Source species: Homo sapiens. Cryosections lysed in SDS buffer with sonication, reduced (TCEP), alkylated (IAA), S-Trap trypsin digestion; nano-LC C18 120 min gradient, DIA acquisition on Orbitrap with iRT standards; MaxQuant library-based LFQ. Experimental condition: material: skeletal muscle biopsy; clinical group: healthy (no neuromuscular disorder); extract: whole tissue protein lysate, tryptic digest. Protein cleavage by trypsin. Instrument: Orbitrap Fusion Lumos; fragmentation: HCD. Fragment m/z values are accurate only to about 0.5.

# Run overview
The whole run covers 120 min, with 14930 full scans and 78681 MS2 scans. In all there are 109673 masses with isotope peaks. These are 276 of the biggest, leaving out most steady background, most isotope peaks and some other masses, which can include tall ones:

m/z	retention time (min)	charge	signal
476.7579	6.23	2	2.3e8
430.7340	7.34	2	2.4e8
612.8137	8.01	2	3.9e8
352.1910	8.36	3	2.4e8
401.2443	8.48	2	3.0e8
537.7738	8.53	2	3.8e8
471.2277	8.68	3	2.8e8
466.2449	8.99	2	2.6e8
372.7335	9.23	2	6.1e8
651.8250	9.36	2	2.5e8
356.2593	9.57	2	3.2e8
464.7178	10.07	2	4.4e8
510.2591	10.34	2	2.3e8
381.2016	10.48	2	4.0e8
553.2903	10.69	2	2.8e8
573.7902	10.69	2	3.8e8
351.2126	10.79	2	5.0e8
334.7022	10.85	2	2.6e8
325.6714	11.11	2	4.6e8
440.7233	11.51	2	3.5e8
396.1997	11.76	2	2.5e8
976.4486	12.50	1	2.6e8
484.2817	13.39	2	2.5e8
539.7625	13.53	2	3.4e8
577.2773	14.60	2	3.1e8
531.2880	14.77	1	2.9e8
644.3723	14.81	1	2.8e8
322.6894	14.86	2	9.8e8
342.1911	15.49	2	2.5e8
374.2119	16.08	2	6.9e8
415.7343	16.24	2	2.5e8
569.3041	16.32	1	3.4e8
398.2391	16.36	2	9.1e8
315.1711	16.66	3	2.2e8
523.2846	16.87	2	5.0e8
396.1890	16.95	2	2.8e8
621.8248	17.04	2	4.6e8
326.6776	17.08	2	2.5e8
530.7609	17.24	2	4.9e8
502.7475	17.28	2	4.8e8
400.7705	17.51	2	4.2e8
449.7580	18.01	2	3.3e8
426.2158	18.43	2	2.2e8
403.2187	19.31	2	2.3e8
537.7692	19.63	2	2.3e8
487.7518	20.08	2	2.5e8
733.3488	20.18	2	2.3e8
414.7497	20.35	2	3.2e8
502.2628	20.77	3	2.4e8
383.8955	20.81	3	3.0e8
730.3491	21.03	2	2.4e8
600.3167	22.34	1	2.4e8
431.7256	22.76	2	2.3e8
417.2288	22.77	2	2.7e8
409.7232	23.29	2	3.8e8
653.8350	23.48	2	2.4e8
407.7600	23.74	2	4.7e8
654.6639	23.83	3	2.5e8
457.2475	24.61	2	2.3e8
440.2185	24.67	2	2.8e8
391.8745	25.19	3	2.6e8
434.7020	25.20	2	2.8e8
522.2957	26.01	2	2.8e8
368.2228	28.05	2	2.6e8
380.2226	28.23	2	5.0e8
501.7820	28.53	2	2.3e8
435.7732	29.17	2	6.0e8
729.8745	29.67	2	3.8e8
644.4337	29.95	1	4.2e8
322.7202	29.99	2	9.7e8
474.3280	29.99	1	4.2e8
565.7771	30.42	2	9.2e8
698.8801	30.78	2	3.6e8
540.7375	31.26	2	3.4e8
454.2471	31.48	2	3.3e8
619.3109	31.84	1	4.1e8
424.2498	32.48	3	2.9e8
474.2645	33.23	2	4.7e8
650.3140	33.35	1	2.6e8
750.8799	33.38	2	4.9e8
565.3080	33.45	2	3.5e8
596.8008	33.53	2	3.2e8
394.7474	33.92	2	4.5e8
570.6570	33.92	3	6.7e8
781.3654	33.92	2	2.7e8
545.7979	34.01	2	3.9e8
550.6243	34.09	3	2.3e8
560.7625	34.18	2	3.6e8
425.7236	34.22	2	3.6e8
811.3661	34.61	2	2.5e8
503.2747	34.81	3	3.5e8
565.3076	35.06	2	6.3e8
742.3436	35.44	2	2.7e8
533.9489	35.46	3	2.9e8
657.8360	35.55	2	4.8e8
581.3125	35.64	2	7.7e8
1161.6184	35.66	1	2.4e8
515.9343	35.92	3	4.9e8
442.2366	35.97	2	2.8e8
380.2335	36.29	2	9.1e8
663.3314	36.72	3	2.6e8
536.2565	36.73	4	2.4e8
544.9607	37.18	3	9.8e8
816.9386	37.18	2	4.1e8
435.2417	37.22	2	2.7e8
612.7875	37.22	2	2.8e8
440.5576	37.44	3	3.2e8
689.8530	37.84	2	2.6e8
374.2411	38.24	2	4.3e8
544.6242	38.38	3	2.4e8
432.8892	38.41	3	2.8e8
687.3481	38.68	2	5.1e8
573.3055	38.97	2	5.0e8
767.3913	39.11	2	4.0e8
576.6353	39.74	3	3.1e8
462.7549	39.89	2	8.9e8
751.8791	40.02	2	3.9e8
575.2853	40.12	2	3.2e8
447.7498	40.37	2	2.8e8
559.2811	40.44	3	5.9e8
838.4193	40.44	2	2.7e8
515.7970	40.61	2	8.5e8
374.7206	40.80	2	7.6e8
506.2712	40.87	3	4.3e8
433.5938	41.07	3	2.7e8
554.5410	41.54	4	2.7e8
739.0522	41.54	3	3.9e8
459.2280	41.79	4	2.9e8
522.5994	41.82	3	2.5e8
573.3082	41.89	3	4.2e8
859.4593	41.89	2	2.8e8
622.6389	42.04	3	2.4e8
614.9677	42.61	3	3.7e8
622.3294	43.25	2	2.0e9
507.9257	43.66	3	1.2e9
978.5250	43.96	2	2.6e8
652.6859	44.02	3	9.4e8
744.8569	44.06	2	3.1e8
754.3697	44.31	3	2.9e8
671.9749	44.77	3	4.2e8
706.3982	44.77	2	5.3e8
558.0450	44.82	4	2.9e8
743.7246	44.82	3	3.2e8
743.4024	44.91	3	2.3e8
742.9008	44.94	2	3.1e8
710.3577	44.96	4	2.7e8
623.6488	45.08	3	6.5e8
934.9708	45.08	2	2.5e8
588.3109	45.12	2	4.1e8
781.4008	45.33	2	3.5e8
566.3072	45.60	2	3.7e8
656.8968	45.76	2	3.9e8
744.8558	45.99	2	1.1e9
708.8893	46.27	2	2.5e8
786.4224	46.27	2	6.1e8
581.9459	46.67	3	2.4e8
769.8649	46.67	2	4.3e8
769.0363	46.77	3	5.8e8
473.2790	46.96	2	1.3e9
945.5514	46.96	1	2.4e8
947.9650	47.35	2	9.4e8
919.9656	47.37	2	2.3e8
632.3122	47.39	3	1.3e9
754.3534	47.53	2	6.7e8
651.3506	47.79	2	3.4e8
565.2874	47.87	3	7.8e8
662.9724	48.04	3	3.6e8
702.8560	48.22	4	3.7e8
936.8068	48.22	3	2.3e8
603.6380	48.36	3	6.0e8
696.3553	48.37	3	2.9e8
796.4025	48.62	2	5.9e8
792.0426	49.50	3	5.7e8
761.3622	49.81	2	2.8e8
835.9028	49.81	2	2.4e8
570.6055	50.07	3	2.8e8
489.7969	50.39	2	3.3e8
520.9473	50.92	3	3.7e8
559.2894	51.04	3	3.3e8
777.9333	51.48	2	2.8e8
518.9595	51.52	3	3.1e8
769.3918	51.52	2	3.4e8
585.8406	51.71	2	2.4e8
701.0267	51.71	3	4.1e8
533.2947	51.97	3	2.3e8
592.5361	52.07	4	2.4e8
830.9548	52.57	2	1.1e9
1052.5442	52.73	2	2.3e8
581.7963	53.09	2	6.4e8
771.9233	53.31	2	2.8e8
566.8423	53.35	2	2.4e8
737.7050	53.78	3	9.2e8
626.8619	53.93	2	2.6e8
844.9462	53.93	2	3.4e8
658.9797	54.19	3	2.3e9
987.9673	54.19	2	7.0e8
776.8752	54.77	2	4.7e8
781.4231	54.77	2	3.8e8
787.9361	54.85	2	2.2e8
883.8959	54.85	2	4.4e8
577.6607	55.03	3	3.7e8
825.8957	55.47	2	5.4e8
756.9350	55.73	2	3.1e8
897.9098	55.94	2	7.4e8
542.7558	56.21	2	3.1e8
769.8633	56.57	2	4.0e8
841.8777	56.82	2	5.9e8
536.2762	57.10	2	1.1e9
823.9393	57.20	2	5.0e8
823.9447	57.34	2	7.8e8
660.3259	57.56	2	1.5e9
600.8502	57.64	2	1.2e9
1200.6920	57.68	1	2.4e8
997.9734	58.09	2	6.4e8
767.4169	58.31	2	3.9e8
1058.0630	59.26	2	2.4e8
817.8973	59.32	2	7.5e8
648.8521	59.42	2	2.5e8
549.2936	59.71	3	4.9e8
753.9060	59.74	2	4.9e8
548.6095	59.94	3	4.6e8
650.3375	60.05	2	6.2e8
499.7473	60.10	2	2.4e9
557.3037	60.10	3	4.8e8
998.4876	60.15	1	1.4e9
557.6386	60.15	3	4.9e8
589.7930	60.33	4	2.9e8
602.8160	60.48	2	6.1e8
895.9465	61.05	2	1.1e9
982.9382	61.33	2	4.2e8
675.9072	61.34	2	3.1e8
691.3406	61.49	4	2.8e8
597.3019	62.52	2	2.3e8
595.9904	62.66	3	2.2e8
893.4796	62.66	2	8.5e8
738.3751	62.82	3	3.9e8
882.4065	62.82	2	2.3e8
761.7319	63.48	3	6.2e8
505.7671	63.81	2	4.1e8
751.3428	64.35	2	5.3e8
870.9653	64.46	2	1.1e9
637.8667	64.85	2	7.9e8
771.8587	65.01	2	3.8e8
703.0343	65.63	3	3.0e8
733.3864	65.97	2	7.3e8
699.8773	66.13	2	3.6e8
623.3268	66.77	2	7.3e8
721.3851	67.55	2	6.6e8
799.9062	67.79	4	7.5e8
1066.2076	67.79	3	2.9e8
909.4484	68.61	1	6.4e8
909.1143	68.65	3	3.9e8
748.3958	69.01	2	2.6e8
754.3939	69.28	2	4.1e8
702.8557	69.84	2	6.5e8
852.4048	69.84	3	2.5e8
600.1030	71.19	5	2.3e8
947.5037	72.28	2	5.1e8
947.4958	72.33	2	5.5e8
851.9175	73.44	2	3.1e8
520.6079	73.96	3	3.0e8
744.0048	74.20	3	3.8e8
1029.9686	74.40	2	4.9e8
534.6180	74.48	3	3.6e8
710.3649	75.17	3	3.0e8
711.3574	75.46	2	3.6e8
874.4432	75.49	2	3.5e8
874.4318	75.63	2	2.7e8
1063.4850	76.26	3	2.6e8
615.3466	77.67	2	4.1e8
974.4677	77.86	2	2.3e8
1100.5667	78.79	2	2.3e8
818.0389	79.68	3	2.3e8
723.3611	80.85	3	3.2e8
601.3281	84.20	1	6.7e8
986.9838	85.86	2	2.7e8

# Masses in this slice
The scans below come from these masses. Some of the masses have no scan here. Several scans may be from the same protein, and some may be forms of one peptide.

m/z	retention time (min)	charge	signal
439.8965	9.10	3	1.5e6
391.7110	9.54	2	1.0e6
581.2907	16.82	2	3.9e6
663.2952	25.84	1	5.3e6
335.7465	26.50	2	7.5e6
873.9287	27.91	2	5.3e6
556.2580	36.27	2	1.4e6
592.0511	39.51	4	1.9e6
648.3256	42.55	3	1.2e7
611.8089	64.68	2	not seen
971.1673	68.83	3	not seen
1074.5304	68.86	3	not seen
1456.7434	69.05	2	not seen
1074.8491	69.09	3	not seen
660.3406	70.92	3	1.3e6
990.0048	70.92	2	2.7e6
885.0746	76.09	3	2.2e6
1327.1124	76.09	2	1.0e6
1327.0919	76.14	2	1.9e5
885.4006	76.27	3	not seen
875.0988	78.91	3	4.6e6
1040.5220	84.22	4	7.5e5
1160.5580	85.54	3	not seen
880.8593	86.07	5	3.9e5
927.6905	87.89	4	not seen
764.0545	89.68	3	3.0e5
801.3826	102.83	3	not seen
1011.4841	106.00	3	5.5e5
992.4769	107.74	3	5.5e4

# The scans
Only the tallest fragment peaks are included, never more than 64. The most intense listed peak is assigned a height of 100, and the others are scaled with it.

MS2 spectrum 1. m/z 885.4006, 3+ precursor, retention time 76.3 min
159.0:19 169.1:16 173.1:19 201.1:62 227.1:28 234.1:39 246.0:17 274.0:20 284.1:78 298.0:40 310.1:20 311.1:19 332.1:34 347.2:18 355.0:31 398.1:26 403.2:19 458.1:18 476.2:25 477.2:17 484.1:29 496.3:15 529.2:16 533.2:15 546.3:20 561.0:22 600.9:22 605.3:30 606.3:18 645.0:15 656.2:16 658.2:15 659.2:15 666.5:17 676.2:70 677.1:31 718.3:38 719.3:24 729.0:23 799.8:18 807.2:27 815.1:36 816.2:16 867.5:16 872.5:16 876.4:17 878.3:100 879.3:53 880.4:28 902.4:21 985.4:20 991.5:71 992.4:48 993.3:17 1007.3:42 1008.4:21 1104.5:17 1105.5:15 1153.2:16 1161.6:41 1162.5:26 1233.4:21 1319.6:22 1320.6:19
Peak assignments: y2 +SK at 234.1, y3 +L at 347.2, y4 +E at 476.2, y5 +E at 605.3, y6 +I at 718.3, y7 +C(+57.02) at 878.3, y8 +L at 991.5, y8 2+ at 496.3, y9 +L at 1104.5, y10 +G at 1161.6, y12 +GT at 1319.6, b2 +AE at 201.1, b3 +M at 332.1, y16-H2O 2+ at 872.5, b12-H2O 2+ at 659.2, a2 at 173.1, y7 iso1 at 879.3, y8 iso1 at 992.4, y10 iso1 at 1162.5, y12 iso1 at 1320.6
Peptide: AEMPDGQ(+0.98)YDPETGTGLLC(+57.02)IEELSK [45%]; else AEMPDGQYDPETGTGLLC(+57.02)IEELSK with an M+1 precursor [35%]; else something else [20%]
The extra dalton could be deamidation or an isotope peak.

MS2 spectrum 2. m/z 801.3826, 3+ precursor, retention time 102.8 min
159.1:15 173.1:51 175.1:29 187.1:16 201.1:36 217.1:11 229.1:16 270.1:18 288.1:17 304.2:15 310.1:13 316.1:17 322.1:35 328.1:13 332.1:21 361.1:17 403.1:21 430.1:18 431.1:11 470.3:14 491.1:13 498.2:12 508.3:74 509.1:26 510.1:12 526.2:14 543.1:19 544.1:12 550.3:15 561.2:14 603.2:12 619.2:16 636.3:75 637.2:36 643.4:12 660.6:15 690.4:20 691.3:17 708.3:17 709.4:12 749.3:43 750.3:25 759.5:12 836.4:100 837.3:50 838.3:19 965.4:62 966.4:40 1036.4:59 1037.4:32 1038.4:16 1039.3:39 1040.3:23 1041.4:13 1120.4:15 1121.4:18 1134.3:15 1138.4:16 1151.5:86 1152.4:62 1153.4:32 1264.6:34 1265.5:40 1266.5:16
Peak assignments: y1 +R at 175.1, y2 +F at 322.1, y3 +W at 508.3, y4 +Q at 636.3, y5 +I at 749.3, y6 +S at 836.4, y7 +E at 965.4, y8 +A at 1036.4, y9 +D at 1151.5, y10 +L at 1264.6, b2 +SL at 201.1, b3 +S at 288.1, b5 +C(+57.02)L at 561.2, b6 +F at 708.3, b9 +SED at 1039.3, b10 +V at 1138.4, y2-H2O at 304.2, y3-NH3 at 491.1, y4-NH3 at 619.2, b3-H2O at 270.1, b4-H2O at 430.1, b5-H2O at 543.1, b10-H2O at 1120.4, a2 at 173.1, imm(W) at 159.1, y3 iso1 at 509.1, y4 iso1 at 637.2, y5 iso1 at 750.3, y6 iso1 at 837.3, y7 iso1 at 966.4, y8 iso1 at 1037.4, b9 iso1 at 1040.3, y9 iso1 at 1152.4
Peptide: SLSC(+57.02)LFSEDVLDAESIQWFR [99%]

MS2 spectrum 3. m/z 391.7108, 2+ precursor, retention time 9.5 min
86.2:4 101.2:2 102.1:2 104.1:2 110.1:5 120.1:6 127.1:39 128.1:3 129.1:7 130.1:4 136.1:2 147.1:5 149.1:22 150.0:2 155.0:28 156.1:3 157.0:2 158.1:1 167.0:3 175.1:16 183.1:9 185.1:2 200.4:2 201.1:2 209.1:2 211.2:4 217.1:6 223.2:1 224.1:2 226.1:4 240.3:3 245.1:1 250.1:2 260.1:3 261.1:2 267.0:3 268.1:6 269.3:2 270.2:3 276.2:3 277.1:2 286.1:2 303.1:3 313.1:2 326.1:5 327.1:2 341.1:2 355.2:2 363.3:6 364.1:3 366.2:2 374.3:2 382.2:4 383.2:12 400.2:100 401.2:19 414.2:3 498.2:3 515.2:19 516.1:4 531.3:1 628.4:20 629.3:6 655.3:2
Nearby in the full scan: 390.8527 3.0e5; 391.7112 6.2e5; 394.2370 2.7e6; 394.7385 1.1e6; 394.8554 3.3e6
Peak assignments: y1 +R at 175.1, y2 +Q at 303.1, y3 +P at 400.2, y4 +D at 515.2, y5 +L at 628.4, b2 +GP at 155.0, b3 +L at 268.1, y2-NH3 at 286.1, y3-H2O at 382.2, y4-NH3 at 498.2, b3-H2O at 250.1, a2 at 127.1, a3 at 240.3, imm(L/I) at 86.2, y3 iso1 at 401.2, y4 iso1 at 516.1, y5 iso1 at 629.3
Peptide: GPLDPQR [99%]

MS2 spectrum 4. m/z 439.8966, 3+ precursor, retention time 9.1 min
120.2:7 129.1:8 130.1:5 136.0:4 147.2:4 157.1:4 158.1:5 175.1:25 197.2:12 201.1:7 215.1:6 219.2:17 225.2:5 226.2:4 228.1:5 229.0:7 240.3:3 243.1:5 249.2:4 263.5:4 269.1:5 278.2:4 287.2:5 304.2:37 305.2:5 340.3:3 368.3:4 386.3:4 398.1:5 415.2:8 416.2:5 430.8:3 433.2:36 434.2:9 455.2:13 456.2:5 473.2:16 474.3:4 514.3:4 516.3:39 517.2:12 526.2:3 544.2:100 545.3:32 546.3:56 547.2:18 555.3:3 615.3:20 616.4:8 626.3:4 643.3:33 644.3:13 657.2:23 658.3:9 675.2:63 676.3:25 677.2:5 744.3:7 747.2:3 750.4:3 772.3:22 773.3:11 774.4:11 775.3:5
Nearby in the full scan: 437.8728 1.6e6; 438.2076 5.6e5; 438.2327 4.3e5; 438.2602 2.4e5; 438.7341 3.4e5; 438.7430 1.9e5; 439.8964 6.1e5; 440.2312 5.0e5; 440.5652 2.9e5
Peak assignments: y1 +R at 175.1, y2 +E at 304.2, y3 +E at 433.2, y4 +L at 546.3, y5 +E at 675.2, y6 +V at 774.4, b3 +RQT at 386.3, b4 +S at 473.2, b5 +A at 544.2, b6 +V at 643.3, b7 +E at 772.3, y1-H2O at 157.1, y1-NH3 at 158.1, y2-NH3 at 287.2, y3-H2O at 415.2, b4-H2O at 455.2, b5-H2O at 526.2, a1 at 129.1, y3 iso1 at 434.2, b4 iso1 at 474.3, b5 iso1 at 545.3, y4 iso1 at 547.2, b6 iso1 at 644.3, y5 iso1 at 676.3, b7 iso1 at 773.3, y6 iso1 at 775.3
Peptide: RQTSAVELEER [99%]

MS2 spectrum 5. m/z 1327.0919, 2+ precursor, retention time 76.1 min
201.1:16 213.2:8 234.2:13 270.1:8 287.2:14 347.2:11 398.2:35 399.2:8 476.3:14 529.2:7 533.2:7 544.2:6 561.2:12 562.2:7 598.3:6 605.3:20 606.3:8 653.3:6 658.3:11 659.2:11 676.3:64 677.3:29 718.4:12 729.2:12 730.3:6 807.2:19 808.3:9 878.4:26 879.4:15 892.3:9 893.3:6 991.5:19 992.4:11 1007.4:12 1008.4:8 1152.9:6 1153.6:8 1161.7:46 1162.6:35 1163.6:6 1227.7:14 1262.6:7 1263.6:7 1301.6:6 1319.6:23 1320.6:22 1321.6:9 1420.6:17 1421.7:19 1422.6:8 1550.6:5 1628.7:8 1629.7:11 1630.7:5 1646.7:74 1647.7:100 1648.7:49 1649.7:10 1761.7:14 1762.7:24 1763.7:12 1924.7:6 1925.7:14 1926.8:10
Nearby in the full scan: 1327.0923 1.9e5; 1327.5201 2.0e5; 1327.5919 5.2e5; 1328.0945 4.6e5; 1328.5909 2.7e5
Peak assignments: y2 +SK at 234.2, y3 +L at 347.2, y4 +E at 476.3, y5 +E at 605.3, y6 +I at 718.4, y7 +C(+57.02) at 878.4, y8 +L at 991.5, y11 +TGL at 1262.6, y12 +G at 1319.6, y13 +T at 1420.6, y15 +PE at 1646.7, y16 +D at 1761.7, y17 +Y at 1924.7, b2 +AE at 201.1, b5 +MPD at 544.2, b7 +GQ at 729.2, b8 +Y at 892.3, b9 +D at 1007.4, y12-H2O at 1301.6, y15-H2O at 1628.7, y15-NH3 at 1629.7, y10 or y21 2+ at 1161.7, y5 iso1 at 606.3, b7 iso1 at 730.3, y7 iso1 at 879.4, b8 iso1 at 893.3, y8 iso1 at 992.4, b9 iso1 at 1008.4, y12 iso1 at 1320.6, y13 iso1 at 1421.7, y15-NH3 iso1 at 1630.7
Peptide: AEMPDGQYDPETGTGLLC(+57.02)IEELSK [90%]

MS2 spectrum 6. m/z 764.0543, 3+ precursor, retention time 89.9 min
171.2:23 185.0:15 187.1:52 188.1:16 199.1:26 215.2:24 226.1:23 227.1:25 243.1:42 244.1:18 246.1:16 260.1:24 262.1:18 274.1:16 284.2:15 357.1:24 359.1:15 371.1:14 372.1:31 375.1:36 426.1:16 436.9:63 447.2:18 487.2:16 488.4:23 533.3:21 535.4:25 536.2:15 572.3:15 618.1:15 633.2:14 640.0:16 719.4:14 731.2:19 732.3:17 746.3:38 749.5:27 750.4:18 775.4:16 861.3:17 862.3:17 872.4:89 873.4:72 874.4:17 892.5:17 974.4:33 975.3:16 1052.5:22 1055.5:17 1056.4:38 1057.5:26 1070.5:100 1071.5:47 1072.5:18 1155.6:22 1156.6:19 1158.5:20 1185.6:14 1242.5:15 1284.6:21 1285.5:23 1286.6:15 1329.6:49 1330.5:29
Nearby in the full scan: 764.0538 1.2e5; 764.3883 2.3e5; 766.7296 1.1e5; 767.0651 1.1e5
Peak assignments: y2 +LK at 260.1, y4 +SW at 533.3, y6 +EI at 775.4, y7 +P at 872.4, y7 2+ at 436.9, y8 2+ +T at 487.2, y9 +P at 1070.5, y10 +D at 1185.6, y11 +G at 1242.5, y12 +S at 1329.6, b2 +TL at 215.2, b3 +C(+57.02) at 375.1, b7 at 862.3, y2-NH3 at 243.1, y9-H2O at 1052.5, b3-H2O at 357.1, b6-H2O at 731.2, a2 at 187.1, y9 iso1 at 1071.5, y12 iso1 at 1330.5
Peptide: TLC(+57.02)LTC(+57.02)IVSGDPTPEISWLK [99%]

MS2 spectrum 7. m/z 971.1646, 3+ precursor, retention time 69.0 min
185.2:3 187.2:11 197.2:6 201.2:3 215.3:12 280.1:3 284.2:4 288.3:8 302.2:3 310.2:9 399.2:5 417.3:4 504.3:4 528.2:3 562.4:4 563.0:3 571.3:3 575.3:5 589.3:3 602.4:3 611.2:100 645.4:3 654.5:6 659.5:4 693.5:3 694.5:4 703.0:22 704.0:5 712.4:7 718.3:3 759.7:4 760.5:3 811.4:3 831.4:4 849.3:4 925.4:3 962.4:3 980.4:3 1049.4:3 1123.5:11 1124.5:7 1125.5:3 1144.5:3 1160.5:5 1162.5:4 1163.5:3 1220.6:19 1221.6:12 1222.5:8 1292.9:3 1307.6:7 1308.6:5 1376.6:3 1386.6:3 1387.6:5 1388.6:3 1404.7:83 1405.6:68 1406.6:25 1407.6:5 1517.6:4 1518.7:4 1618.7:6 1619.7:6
Peak assignments: y2 +IR at 288.3, y3 +E at 417.3, y4 +S at 504.3, y5 +A at 575.3, y6 +H at 712.4, y7 +V at 811.4, y8 +N at 925.4, y10 +PT at 1123.5, y10 2+ at 562.4, y11 +P at 1220.6, y11 2+ at 611.2, y12 +S at 1307.6, y12 2+ at 654.5, y13 +P at 1404.7, y13 2+ at 703.0, y14 +I at 1517.6, y14 2+ at 759.7, y15 +T at 1618.7, b2 +IT at 215.3, b8 at 849.3, y3-H2O at 399.2, b3-H2O at 310.2, b8-H2O at 831.4, b13-H2O at 1376.6, a2 at 187.2, y10 iso1 at 1124.5, y11 iso1 at 1221.6, y12 iso1 at 1308.6, y13 iso1 at 1405.6, y14 iso1 at 1518.7, y15 iso1 at 1619.7
Peptide: ITISTDAFEDTVTIPSPPTNVHASEIR [99%]

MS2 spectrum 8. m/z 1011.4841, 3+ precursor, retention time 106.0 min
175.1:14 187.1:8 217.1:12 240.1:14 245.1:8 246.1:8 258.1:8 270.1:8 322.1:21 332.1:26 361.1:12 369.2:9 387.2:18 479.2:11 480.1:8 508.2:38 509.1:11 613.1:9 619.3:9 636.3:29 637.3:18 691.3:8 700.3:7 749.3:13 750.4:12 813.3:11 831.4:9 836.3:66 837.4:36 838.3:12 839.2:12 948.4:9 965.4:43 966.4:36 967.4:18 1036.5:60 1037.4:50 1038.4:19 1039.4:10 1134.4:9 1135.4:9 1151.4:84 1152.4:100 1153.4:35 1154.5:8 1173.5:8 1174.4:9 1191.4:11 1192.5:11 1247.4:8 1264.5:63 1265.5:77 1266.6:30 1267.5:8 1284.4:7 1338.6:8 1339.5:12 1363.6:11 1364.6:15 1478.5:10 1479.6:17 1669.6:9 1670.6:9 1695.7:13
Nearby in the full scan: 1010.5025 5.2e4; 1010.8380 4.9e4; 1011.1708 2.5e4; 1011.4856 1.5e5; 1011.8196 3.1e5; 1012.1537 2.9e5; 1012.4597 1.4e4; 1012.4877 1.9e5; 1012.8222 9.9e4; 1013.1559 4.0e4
Against scan 2, the neutral mass is about 630.30 Da heavier. The peaks in common include scan 2's y3, y4, y5, y6, y7, y8, y9 and y10. Moved by the same mass: that scan's b2 to 831.4 (b7 here), b5 to 1191.4 (b10 here), b6 to 1338.6 (b11 here), b9 to 1669.6 (b14 here).
Peak assignments: y1 +R at 175.1, y2 +F at 322.1, y3 +W at 508.2, y4 +Q at 636.3, y5 +I at 749.3, y6 +S at 836.3, y7 +E at 965.4, y8 +A at 1036.5, y9 +D at 1151.4, y10 +L at 1264.5, y11 +V at 1363.6, y12 +D at 1478.5, b2 +EK at 258.1, b3 +E at 387.2, b7 at 831.4, b10 +SC(+57.02)L at 1191.4, b11 +F at 1338.6, b14 +SED at 1669.6, y4-NH3 at 619.3, y7-NH3 at 948.4, y9-NH3 at 1134.4, y10-NH3 at 1247.4, y20-H2O 2+ at 1192.5, b2-H2O at 240.1, b3-H2O at 369.2, b6-H2O at 700.3, b7-H2O at 813.3, b10-H2O at 1173.5, b10-NH3 at 1174.4, y3 iso1 at 509.1, y6 iso1 at 837.4, y8 iso1 at 1037.4, b14 iso1 at 1670.6
Peptide: EKEPFSLSC(+57.02)LFSEDVLDAESIQWFR [99%]

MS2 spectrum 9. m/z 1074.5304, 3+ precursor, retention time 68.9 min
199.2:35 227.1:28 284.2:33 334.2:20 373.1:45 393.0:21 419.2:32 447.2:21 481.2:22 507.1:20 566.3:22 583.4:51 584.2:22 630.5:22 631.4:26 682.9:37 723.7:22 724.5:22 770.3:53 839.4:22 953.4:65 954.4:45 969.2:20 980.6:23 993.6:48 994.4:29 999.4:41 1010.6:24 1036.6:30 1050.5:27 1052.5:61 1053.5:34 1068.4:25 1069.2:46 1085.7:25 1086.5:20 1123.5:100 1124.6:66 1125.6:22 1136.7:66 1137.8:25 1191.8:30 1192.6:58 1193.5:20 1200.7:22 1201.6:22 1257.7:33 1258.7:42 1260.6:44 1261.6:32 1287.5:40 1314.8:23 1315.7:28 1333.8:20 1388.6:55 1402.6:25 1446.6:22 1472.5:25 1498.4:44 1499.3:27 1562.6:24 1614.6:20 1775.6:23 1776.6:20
Peak assignments: y3 +PTR at 373.1, y5 +PI at 583.4, y7 +QQ at 839.4, y8 +N at 953.4, y9 +V at 1052.5, y10 +A at 1123.5, y11 +H at 1260.6, y12 +W at 1446.6, y17 2+ at 1010.6, y19 2+ +HD at 1136.7, y20 2+ +Q at 1200.7, y21 2+ +D at 1257.7, y22 2+ +L at 1314.8, y23 2+ +F at 1388.6, y25 2+ +GY at 1498.4, y25 3+ at 999.4, b2 +IL at 227.1, b3 +G at 284.2, b4 +Y at 447.2, b18 2+ at 1085.7, a2 at 199.2, a4 at 419.2, y5-NH3 or a5 at 566.3, y5 iso1 at 584.2, y8 iso1 at 954.4, y9 iso1 at 1053.5, y10 iso1 at 1124.6, y11 iso1 at 1261.6
Peptide: ILGYFLDQHDSEELDWHAVNQQPIPTR [99%]

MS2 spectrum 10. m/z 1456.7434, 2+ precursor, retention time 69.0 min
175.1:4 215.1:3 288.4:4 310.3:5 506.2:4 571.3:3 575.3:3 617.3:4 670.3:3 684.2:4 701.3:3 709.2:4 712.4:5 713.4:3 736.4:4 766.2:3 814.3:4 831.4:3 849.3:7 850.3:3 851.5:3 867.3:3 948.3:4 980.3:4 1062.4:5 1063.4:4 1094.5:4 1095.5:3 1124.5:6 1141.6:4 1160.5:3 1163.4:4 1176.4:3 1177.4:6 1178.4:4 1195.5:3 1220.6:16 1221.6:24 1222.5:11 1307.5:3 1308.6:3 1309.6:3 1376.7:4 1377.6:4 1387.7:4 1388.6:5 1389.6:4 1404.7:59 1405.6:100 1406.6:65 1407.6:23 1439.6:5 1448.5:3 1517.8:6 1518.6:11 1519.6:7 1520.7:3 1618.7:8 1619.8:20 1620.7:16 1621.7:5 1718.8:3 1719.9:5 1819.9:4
Compared with scan 7, the neutral mass is about 1.00 Da heavier. Recurring here: that scan's b2, b8, y5 and y6.
Peak assignments: y1 +R at 175.1, y5 at 575.3, y6 +H at 712.4, y10 at 1124.5, y11 +P at 1221.6, y12 +S at 1308.6, y13 +P at 1405.6, y14 +I at 1518.6, y15 +T at 1619.8, y16 +V at 1718.8, y17 +T at 1819.9, y21 2+ at 1141.6, b2 +IT at 215.1, b8 at 849.3, y13-H2O at 1387.7, y13-NH3 at 1388.6, b3-H2O at 310.3, b7-H2O at 684.2, b8-H2O at 831.4, b11-H2O at 1176.4, b13-H2O at 1376.7, b8 iso1 at 850.3, y11 iso1 at 1222.5, y12 iso1 at 1309.6, b13-H2O iso1 at 1377.6, y13-NH3 iso1 at 1389.6, y13 iso1 at 1406.6, y14 iso1 at 1519.6, y15 iso1 at 1620.7, y16 iso1 at 1719.9
Peptide: ITISTDAFEDTVTIPSPPTN(+0.98)VHASEIR [80%]; else something else [20%]

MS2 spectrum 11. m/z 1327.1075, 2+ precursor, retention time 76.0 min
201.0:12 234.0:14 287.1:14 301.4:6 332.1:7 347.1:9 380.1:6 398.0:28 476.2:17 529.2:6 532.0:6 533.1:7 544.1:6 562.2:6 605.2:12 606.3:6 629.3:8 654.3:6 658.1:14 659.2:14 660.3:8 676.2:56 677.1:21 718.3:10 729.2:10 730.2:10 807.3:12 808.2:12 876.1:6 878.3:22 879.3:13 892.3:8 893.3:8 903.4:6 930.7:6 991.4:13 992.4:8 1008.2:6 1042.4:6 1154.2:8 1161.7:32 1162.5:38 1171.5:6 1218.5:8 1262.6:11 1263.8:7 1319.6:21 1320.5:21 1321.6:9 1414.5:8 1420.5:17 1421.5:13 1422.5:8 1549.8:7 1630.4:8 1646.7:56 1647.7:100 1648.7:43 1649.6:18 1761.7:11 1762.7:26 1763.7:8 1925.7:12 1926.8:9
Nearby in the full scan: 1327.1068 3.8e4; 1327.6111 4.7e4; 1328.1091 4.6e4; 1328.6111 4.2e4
The same precursor as scan 5 and at about the same time. Shared peaks include scan 5's y6, y7, y8, y11, y12, y13, y15 and y16.
Peak assignments: y2 +SK at 234.0, y3 +L at 347.1, y4 +E at 476.2, y5 +E at 605.2, y6 +I at 718.3, y7 +C(+57.02) at 878.3, y8 +L at 991.4, y11 +TGL at 1262.6, y12 +G at 1319.6, y13 +T at 1420.5, y14 +E at 1549.8, y15 +P at 1646.7, y16 +D at 1761.7, b2 +AE at 201.0, b3 +M at 332.1, b5 +PD at 544.1, b7 +GQ at 729.2, b8 +Y at 892.3, y21 2+ or y10 at 1161.7, y7 iso1 at 879.3, y8 iso1 at 992.4, y11 iso1 at 1263.8, y12 iso1 at 1320.5, y13 iso1 at 1421.5
Peptide: AEMPDGQYDPETGTGLLC(+57.02)IEELSK [99%]

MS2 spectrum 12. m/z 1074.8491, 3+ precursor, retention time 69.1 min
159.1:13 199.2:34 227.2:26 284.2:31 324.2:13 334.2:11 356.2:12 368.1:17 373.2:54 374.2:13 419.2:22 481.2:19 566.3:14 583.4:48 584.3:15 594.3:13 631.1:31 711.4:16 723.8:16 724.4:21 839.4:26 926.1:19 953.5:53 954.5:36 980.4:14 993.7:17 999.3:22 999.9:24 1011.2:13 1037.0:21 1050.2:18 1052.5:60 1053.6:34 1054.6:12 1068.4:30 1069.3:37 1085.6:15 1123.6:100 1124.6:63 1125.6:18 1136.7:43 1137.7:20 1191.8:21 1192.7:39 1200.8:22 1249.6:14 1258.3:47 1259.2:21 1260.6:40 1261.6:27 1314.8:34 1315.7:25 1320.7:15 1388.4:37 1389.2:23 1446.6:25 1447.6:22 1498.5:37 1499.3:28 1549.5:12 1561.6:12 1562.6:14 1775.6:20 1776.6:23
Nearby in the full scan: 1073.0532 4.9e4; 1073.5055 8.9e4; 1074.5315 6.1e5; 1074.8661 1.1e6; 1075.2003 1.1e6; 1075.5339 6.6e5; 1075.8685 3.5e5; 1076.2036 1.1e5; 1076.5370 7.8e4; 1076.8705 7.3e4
Compared with scan 9, this peptide measures about 0.96 Da heavier. The peaks in common include scan 9's b18 2+, y3, y5, y7, y19 2+, y22 2+, y23 2+ and y25 2+.
Peak assignments: y3 +PTR at 373.2, y5 +PI at 583.4, y6 +Q at 711.4, y7 +Q at 839.4, y8 +N(+0.98) at 954.5, y9 +V at 1053.6, y13 at 1562.6, y17 2+ at 1011.2, y18 2+ +D at 1068.4, y19 2+ +H at 1136.7, y21 2+ +DQ at 1258.3, y22 2+ +L at 1314.8, y23 2+ +F at 1388.4, y23 3+ at 926.1, y25 2+ +GY at 1498.5, b2 +IL at 227.2, b3 +G at 284.2, b5 +YF at 594.3, b17 2+ at 1050.2, b18 2+ +A at 1085.6, b20 2+ +VN(+0.98) at 1192.7, b22 2+ +QQ at 1320.7, y21-H2O 2+ at 1249.6, a2 at 199.2, a4 at 419.2, y3-NH3 or y6 2+ at 356.2, y5-NH3 or a5 at 566.3, y12 2+ or b18 3+ at 724.4, imm(W) at 159.1, y3 iso1 at 374.2, y5 iso1 at 584.3, y9 iso1 at 1054.6
Peptide: ILGYFLDQHDSEELDWHAVN(+0.98)QQPIPTR [75%]; else ILGYFLDQ(+0.98)HDSEELDWHAVNQQPIPTR [5%]; else something else [20%]
The doubt is over which residue is modified.

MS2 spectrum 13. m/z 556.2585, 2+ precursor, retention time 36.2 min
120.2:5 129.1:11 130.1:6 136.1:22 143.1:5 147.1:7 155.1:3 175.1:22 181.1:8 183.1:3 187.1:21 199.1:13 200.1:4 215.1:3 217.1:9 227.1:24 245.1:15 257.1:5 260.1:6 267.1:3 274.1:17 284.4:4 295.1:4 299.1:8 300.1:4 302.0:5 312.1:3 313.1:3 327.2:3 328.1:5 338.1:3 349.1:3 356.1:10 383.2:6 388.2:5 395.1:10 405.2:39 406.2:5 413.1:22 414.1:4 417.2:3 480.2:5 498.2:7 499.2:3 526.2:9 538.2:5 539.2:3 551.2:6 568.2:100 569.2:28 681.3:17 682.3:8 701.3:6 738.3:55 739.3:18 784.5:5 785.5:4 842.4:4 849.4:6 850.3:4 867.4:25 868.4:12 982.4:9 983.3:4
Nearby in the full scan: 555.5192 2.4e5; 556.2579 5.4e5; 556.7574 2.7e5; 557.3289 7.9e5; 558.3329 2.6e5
Peak assignments: y1 +R at 175.1, y2 +V at 274.1, y3 +M at 405.2, y4 +Y at 568.2, y5 +L at 681.3, y6 +G at 738.3, y7 +E at 867.4, y8 +D at 982.4, b2 +ED at 245.1, y2-NH3 at 257.1, y3-NH3 at 388.2, y4-NH3 at 551.2, y7-H2O at 849.4, b2-H2O at 227.1, b3-H2O at 356.1, b4-H2O at 413.1, b5-H2O at 526.2, a2 at 217.1, imm(Y) at 136.1, y3 iso1 at 406.2, b4-H2O iso1 at 414.1, y4 iso1 at 569.2, y5 iso1 at 682.3, y6 iso1 at 739.3, y7 iso1 at 868.4, y8 iso1 at 983.3
Peptide: EDEGLYMVR [99%]

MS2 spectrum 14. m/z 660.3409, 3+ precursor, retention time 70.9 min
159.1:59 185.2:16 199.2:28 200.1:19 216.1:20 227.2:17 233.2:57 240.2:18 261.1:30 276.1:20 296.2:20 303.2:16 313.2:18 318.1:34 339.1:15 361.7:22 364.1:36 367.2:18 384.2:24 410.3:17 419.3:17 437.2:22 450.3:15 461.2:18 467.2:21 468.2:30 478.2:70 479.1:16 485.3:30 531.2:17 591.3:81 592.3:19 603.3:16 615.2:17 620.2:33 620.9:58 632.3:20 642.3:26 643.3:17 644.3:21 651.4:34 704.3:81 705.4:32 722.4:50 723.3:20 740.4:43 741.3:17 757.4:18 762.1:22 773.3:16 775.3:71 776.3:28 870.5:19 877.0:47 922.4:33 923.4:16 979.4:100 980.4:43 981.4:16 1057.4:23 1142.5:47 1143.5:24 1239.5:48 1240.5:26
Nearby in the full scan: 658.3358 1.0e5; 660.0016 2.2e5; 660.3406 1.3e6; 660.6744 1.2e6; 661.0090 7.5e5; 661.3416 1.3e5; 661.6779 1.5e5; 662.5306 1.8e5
Peak assignments: y3 +C(+57.02)GK at 364.1, y4 +N at 478.2, y5 +L at 591.3, y6 +L at 704.3, y7 +A at 775.3, y8 +F at 922.4, y9 +G at 979.4, y10 +Y at 1142.5, y11 +P at 1239.5, y11 2+ at 620.2, b3 +QAL at 313.2, b4 +A at 384.2, b5 +T at 485.3, b8 +PSA at 740.4, b9 2+ +P at 419.3, b11 +YG at 1057.4, b12 2+ +F at 603.3, y4-NH3 at 461.2, y7-H2O at 757.4, b4-NH3 at 367.2, b5-H2O at 467.2, b5-NH3 at 468.2, b8-H2O at 722.4, b9-H2O 2+ at 410.3, b3-NH3 or y5 2+ at 296.2, y4 iso1 at 479.1, y5 iso1 at 592.3, y6 iso1 at 705.4, b8 iso1 at 741.3, y7 iso1 at 776.3, y8 iso1 at 923.4, y9 iso1 at 980.4, y10 iso1 at 1143.5, y11 iso1 at 1240.5
Peptide: QALATPSAPYGFALLNC(+57.02)GK [99%]

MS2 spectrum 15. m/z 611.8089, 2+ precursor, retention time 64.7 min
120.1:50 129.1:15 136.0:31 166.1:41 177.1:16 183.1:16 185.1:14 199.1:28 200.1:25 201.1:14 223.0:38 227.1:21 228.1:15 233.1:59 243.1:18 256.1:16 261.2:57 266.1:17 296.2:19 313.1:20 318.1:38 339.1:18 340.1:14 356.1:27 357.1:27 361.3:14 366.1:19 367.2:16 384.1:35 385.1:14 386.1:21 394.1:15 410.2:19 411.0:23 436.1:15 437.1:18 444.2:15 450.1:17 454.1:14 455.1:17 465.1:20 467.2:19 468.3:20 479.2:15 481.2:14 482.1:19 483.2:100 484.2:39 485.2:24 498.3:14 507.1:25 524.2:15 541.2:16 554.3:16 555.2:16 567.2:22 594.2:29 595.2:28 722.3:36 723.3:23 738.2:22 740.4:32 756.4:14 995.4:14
Relative to scan 14, the neutral mass is about 756.40 Da lighter. Shared peaks include that scan's b3, b4 and b8. Shifted by that mass: scan 14's y8 to 166.1 (y1 here), y9 to 223.0 (y2 here), y10 to 386.1 (y3 here), y11 to 483.2 (y4 here).
Peak assignments: y1 +F at 166.1, y2 +G at 223.0, y3 +Y at 386.1, y4 +P at 483.2, y5 +A at 554.3, y7 +PS at 738.2, b3 +QAL at 313.1, b4 +A at 384.1, b8 at 740.4, b2-NH3 at 183.1, b3-NH3 at 296.2, b4-H2O at 366.1, b5-H2O at 467.2, b5-NH3 at 468.3, b8-H2O at 722.3, imm(F) at 120.1, imm(Y) at 136.0, y4 iso1 at 484.2
Peptide: QALATPSAPYGF [99%]

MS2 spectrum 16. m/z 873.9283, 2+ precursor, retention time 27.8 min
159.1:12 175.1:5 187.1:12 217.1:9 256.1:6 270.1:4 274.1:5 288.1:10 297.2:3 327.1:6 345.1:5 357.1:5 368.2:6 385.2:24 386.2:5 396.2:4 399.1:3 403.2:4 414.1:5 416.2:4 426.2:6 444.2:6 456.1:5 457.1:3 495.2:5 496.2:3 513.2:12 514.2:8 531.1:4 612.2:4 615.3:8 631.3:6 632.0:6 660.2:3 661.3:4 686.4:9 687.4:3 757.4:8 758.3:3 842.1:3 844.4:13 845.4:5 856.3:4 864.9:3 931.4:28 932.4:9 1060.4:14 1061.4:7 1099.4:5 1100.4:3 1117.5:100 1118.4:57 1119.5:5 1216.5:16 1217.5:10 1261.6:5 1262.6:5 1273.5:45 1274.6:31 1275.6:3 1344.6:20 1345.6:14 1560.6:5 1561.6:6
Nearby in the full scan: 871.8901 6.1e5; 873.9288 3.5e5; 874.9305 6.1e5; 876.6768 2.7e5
Peak assignments: y1 +R at 175.1, y2 +I at 288.1, y3 +P at 385.2, y4 +E at 514.2, y5 +T at 615.3, y6 +A at 686.4, y7 +A at 757.4, y8 +S at 844.4, y9 +S at 931.4, y10 +E at 1060.4, y11 +G at 1117.5, y12 +V at 1216.5, y13 +G at 1273.5, y14 +A at 1344.6, y16 +SE at 1560.6, b2 +SV at 187.1, b3 +S at 274.1, b4 +E at 403.2, b6 +AG at 531.1, b12 at 1061.4, y2-H2O at 270.1, y3-NH3 at 368.2, y11-H2O at 1099.4, b3-H2O at 256.1, b5-H2O at 456.1, b6-H2O at 513.2, b7-H2O at 612.2, a2 at 159.1, precursor-H2O 2+ at 864.9, y3 iso1 at 386.2, y7 iso1 at 758.3, y8 iso1 at 845.4, y9 iso1 at 932.4, y11 iso1 at 1118.4, y12 iso1 at 1217.5, y13 iso1 at 1274.6, y14 iso1 at 1345.6, y16 iso1 at 1561.6
Peptide: SVSEAGVGESSAATEPIR [99%]

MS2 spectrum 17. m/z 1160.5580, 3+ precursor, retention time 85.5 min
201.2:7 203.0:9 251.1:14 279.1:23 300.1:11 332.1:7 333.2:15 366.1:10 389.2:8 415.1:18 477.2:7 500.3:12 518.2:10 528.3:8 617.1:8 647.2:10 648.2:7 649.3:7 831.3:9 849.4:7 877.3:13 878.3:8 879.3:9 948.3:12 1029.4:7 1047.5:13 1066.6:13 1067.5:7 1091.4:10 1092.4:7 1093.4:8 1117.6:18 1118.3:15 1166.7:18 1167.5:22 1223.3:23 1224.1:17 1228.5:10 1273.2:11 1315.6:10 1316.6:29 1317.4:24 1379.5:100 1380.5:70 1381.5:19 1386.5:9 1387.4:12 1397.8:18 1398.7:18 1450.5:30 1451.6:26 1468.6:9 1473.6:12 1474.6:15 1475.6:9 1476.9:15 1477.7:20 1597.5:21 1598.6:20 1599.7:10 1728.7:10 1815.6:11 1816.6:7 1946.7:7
Peak assignments: y3 +LEK at 389.2, y4 +E at 518.2, y5 +E at 647.2, y7 +TE at 877.3, y9 +TL at 1091.4, y10 +H at 1228.5, y11 +S at 1315.6, y12 +A at 1386.5, y13 +S at 1473.6, y19 2+ at 1066.6, y21 2+ +VT at 1166.7, y22 2+ +I at 1223.3, y24 2+ +SV at 1316.6, y25 2+ +Y at 1397.8, y27 2+ +GT at 1476.9, b3 +GLE at 300.1, b4 +D at 415.1, b5 +L at 528.3, b8 +GTY at 849.4, b20 2+ at 1047.5, b8-H2O at 831.3, y4-H2O or a5 at 500.3, y7 iso1 at 878.3, y9 iso1 at 1092.4
Peptide: GLEDLGTYSVIVTDADEDISASHTLTEEELEK [99%]

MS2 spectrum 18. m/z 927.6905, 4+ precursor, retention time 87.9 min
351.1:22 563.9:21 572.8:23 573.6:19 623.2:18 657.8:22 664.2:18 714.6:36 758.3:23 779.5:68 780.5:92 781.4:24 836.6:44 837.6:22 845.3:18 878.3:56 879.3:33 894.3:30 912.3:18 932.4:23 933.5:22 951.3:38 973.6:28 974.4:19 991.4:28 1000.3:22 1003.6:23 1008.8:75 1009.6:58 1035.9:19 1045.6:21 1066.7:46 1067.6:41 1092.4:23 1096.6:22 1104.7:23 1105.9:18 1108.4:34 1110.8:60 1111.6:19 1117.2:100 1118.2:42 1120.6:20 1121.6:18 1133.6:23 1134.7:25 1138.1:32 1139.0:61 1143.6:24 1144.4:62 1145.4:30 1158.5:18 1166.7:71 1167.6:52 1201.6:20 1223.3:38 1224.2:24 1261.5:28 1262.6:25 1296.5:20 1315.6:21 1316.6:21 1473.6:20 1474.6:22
Peak assignments: y11 at 1315.6, y17 2+ at 973.6, y18 2+ +A at 1008.8, y19 2+ +D at 1066.7, y21 2+ +VT at 1166.7, y22 2+ +I at 1223.3, y24 2+ +SV at 1316.6, y25 3+ +Y at 932.4, b9 at 912.3, b12 +YSV at 1261.5, y6-H2O at 758.3, b6-H2O at 623.2, b9-H2O at 894.3, y20 2+ or b21 2+ at 1117.2, y13 or b14 at 1473.6, b12 iso1 at 1262.6
Peptide: EPGLEDLGTYSVIVTDADEDISASHTLTEEELEK with an M+2 precursor [90%]

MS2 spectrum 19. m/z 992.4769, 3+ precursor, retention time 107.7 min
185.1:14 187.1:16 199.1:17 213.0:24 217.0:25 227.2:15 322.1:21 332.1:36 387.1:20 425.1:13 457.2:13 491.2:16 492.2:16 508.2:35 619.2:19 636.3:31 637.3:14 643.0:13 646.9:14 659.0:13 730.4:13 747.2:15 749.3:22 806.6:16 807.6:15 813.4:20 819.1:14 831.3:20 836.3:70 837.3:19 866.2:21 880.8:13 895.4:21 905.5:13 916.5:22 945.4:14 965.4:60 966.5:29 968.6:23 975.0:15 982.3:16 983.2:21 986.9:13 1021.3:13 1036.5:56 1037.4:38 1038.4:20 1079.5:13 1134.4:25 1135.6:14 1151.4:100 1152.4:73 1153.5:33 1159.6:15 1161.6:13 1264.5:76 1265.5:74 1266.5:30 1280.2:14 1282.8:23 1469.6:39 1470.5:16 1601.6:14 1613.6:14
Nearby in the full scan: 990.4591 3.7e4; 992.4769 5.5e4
Relative to scan 8, the neutral mass is about 57.02 Da lighter. The peaks in common include scan 8's y3, y4, y5, y6, y7, y8, y9 and y10. Moved by the same mass: scan 8's b10 to 1134.4.
Peak assignments: y2 +FR at 322.1, y3 +W at 508.2, y4 +Q at 636.3, y5 +I at 749.3, y6 +S at 836.3, y7 +E at 965.4, y8 +A at 1036.5, y9 +D at 1151.4, y10 +L at 1264.5, b3 +EKE at 387.1, b7 at 831.3, b9 +SC at 1021.3, b10 +L at 1134.4, y3-NH3 at 491.2, y4-NH3 at 619.2, b21-H2O 2+ at 1161.6, y4 iso1 at 637.3, y6 iso1 at 837.3, y7 iso1 at 966.5, y8 iso1 at 1037.4, b10 iso1 at 1135.6, y9 iso1 at 1152.4, y10 iso1 at 1265.5
Peptide: EKEPFSLSCLFSEDVLDAESIQWFR [99%]

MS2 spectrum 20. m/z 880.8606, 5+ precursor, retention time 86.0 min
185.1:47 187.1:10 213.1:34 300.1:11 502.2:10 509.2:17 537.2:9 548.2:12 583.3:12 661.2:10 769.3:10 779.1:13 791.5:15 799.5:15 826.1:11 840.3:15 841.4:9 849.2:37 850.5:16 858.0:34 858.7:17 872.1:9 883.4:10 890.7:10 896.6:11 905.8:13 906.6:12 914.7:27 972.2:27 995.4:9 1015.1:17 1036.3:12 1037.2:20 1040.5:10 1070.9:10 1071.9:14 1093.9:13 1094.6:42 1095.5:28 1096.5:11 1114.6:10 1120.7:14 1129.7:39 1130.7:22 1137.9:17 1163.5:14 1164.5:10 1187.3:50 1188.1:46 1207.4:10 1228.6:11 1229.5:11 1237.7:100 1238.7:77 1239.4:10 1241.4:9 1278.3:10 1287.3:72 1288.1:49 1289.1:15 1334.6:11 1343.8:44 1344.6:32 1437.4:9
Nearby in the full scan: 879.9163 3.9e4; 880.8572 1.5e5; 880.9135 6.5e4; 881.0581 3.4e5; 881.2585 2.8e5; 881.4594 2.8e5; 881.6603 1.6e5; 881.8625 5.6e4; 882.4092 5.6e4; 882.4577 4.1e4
Peak assignments: y8 2+ at 509.2, y13 2+ at 779.1, y17 2+ at 972.2, y20 2+ +ADE at 1129.7, y21 2+ +D at 1187.3, y22 2+ +T at 1237.7, b2 +VI at 213.1, b5 +LKE at 583.3, b8 +PGL at 850.5, b10 +ED at 1094.6, b20 2+ at 1071.9, b23 2+ +ADE at 1229.5, y20-H2O 2+ at 1120.7, a2 at 185.1, b16 2+ or y15 2+ at 858.0, b17 2+ or y16 2+ at 914.7, b24-H2O 2+ or y23-H2O 2+ at 1278.3, y23 2+ or b24 2+ at 1287.3, b25-H2O 2+ or y24-H2O 2+ at 1334.6, y24 2+ or b25 2+ at 1343.8, b10 iso1 at 1095.5
Peptide: VILKEPGLEDLGTYSVIVTDADEDISASHTLTEEELEKLK [90%]

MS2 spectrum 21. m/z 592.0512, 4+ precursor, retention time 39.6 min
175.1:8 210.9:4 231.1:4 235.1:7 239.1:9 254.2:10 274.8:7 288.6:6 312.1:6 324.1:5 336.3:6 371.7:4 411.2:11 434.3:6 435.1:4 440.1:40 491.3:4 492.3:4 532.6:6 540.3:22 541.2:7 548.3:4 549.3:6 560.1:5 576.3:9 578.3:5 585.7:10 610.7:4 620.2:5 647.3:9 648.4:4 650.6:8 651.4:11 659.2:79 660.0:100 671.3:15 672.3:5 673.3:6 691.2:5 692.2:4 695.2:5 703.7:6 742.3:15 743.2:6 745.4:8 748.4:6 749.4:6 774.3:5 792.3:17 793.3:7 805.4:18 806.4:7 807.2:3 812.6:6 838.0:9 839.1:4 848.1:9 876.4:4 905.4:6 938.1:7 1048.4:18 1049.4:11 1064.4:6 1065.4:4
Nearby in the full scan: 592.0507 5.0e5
Peak assignments: y1 +R at 175.1, y2 +H at 312.1, y3 +V at 411.2, y4 +E at 540.3, y5 +M at 671.3, y6 +A at 742.3, y9 +PPQ at 1064.4, y11 2+ +PR at 659.2, y11 3+ at 440.1, y13 2+ +GD at 745.4, y16 2+ +GGA at 838.0, y18 2+ +SL at 938.1, b4 at 491.3, b5 +S at 578.3, b8 +LGG at 805.4, b9 +A at 876.4, b11 +GD at 1048.4, b13 2+ +PR at 651.4, b17 2+ at 848.1, b2-H2O at 239.1, b6-H2O at 673.3, y4 iso1 at 541.2, y5 iso1 at 672.3, y6 iso1 at 743.2, b8 iso1 at 806.4, b11 iso1 at 1049.4, y9 iso1 at 1065.4
Peptide: (+42.01)-TLPHSLGGAGDPRPPQAMEVHR [99%]

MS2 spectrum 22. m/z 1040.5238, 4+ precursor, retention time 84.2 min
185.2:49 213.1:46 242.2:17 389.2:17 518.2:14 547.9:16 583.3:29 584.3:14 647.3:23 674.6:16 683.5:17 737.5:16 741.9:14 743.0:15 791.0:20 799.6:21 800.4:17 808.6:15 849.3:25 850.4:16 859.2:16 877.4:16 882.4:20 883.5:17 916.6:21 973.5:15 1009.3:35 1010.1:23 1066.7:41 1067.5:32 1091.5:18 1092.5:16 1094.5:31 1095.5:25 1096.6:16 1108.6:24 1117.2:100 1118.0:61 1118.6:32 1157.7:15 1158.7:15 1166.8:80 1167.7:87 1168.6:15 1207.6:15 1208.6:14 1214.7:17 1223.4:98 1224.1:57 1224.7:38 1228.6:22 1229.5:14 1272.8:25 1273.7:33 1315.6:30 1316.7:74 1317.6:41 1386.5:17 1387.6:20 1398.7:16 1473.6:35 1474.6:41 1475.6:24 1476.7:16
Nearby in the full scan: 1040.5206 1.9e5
Compared with scan 20, the neutral mass is about 241.20 Da lighter. Shared peaks include scan 20's b2, b5 and b10. Moved by the same mass, divided by the ion's charge: scan 20's y21 2+ to 1066.7 (y19 2+ here), y22 2+ to 1117.2 (y20 2+ here).
Peak assignments: y3 +LEK at 389.2, y4 +E at 518.2, y5 +E at 647.3, y7 +TE at 877.4, y9 +TL at 1091.5, y10 +H at 1228.6, y11 +S at 1315.6, y12 +A at 1386.5, y13 +S at 1473.6, y17 2+ at 973.5, y19 2+ +DA at 1066.7, y20 2+ +T at 1117.2, y21 2+ +V at 1166.8, y22 2+ +I at 1223.4, y23 2+ +V at 1272.8, b2 +VI at 213.1, b5 +LKE at 583.3, b7 +PG at 737.5, b10 +LED at 1094.5, b10 2+ at 547.9, b11 +L at 1207.6, b13 2+ +GT at 683.5, b15 2+ +YS at 808.6, b26 2+ at 1387.6, a2 at 185.2, b5 iso1 at 584.3, y9 iso1 at 1092.5, b10 iso1 at 1095.5
Peptide: VILKEPGLEDLGTYSVIVTDADEDISASHTLTEEELEK [99%]

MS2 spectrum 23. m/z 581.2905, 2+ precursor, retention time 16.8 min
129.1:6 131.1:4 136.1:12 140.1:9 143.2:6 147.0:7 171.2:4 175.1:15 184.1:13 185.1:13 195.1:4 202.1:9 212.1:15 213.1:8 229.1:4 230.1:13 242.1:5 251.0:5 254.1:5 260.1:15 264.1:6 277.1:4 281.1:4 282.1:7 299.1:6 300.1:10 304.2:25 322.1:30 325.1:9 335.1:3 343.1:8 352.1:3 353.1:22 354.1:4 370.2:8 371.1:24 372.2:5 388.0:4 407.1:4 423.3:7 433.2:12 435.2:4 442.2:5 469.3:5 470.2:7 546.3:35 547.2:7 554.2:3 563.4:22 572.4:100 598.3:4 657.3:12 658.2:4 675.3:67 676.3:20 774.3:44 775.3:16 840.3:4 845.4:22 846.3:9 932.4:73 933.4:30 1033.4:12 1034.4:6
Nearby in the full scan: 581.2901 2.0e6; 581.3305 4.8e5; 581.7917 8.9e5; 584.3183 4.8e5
Relative to scan 4, the neutral mass is about 156.10 Da lighter. Shared peaks include that scan's y1, y2, y3, y4, y5 and y6. Moved by the same mass: scan 4's b3 to 230.1 (b2 here).
Peak assignments: y1 +R at 175.1, y2 +E at 304.2, y3 +E at 433.2, y4 +L at 546.3, y5 +E at 675.3, y6 +V at 774.3, y7 +A at 845.4, y7 2+ at 423.3, y8 +S at 932.4, y9 +T at 1033.4, b2 +QT at 230.1, y5-H2O at 657.3, b2-H2O at 212.1, b3-H2O at 299.1, b3-NH3 at 300.1, b4-H2O at 370.2, b4-NH3 at 371.1, b5-H2O at 469.3, b5-NH3 at 470.2, b6-H2O at 598.3, b8-H2O at 840.3, a2 at 202.1, precursor-H2O 2+ at 572.4, b4-NH3 iso1 at 372.2, y4 iso1 at 547.2, y5 iso1 at 676.3, y6 iso1 at 775.3, y7 iso1 at 846.3, y8 iso1 at 933.4, y9 iso1 at 1034.4
Peptide: QTSAVELEER [99%]

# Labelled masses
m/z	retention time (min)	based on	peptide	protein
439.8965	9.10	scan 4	RQTSAVELEER	MYOM3
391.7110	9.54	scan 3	GPLDPQR	MYOM3
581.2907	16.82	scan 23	QTSAVELEER	MYOM3
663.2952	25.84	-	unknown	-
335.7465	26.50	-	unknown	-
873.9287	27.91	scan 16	SVSEAGVGESSAATEPIR	MYOM3
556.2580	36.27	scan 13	EDEGLYMVR	MYOM3
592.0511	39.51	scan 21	(+42.01)-TLPHSLGGAGDPRPPQAMEVHR	MYOM3
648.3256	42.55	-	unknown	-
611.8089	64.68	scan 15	QALATPSAPYGF	MYOM3
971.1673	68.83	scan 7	ITISTDAFEDTVTIPSPPTNVHASEIR	MYOM3
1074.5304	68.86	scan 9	ILGYFLDQHDSEELDWHAVNQQPIPTR	MYOM3
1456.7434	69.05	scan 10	ITISTDAFEDTVTIPSPPTN(+0.98)VHASEIR (uncertain)	MYOM3, if the peptide is right
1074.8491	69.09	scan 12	ILGYFLDQHDSEELDWHAVN(+0.98)QQPIPTR (uncertain)	MYOM3, if the peptide is right
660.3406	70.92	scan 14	QALATPSAPYGFALLNC(+57.02)GK	MYOM3
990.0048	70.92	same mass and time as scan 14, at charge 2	QALATPSAPYGFALLNC(+57.02)GK	MYOM3
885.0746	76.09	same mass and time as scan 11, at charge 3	AEMPDGQYDPETGTGLLC(+57.02)IEELSK	MYOM3
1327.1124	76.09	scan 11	AEMPDGQYDPETGTGLLC(+57.02)IEELSK	MYOM3
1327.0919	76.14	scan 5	AEMPDGQYDPETGTGLLC(+57.02)IEELSK	MYOM3
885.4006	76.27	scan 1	AEMPDGQ(+0.98)YDPETGTGLLC(+57.02)IEELSK (only a guess)	MYOM3, if the peptide is right
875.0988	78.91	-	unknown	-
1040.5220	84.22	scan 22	VILKEPGLEDLGTYSVIVTDADEDISASHTLTEEELEK	MYOM3
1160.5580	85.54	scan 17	GLEDLGTYSVIVTDADEDISASHTLTEEELEK	MYOM3
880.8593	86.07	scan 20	VILKEPGLEDLGTYSVIVTDADEDISASHTLTEEELEKLK	MYOM3
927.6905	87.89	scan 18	EPGLEDLGTYSVIVTDADEDISASHTLTEEELEK with an M+2 precursor	MYOM3
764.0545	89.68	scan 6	TLC(+57.02)LTC(+57.02)IVSGDPTPEISWLK	MYOM3
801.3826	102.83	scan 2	SLSC(+57.02)LFSEDVLDAESIQWFR	MYOM3
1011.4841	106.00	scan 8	EKEPFSLSC(+57.02)LFSEDVLDAESIQWFR	MYOM3
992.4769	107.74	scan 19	EKEPFSLSCLFSEDVLDAESIQWFR	MYOM3

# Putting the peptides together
- Scans 2, 3, 4, 5, 6, 7, 8, 9, 11, 13, 14, 15, 16, 17, 18, 19, 20, 21, 22 and 23: 18 peptides of Myomesin-3 (MYOM3, Q5VTT5). These scans cover residues 2-23, 87-97, 284-308, 338-346, 487-513, 675-692, 695-713, 731-757, 938-944, 956-995, 1158-1181 and 1351-1370 of its 1437 residues. Scans 1, 10 and 12 may belong here too.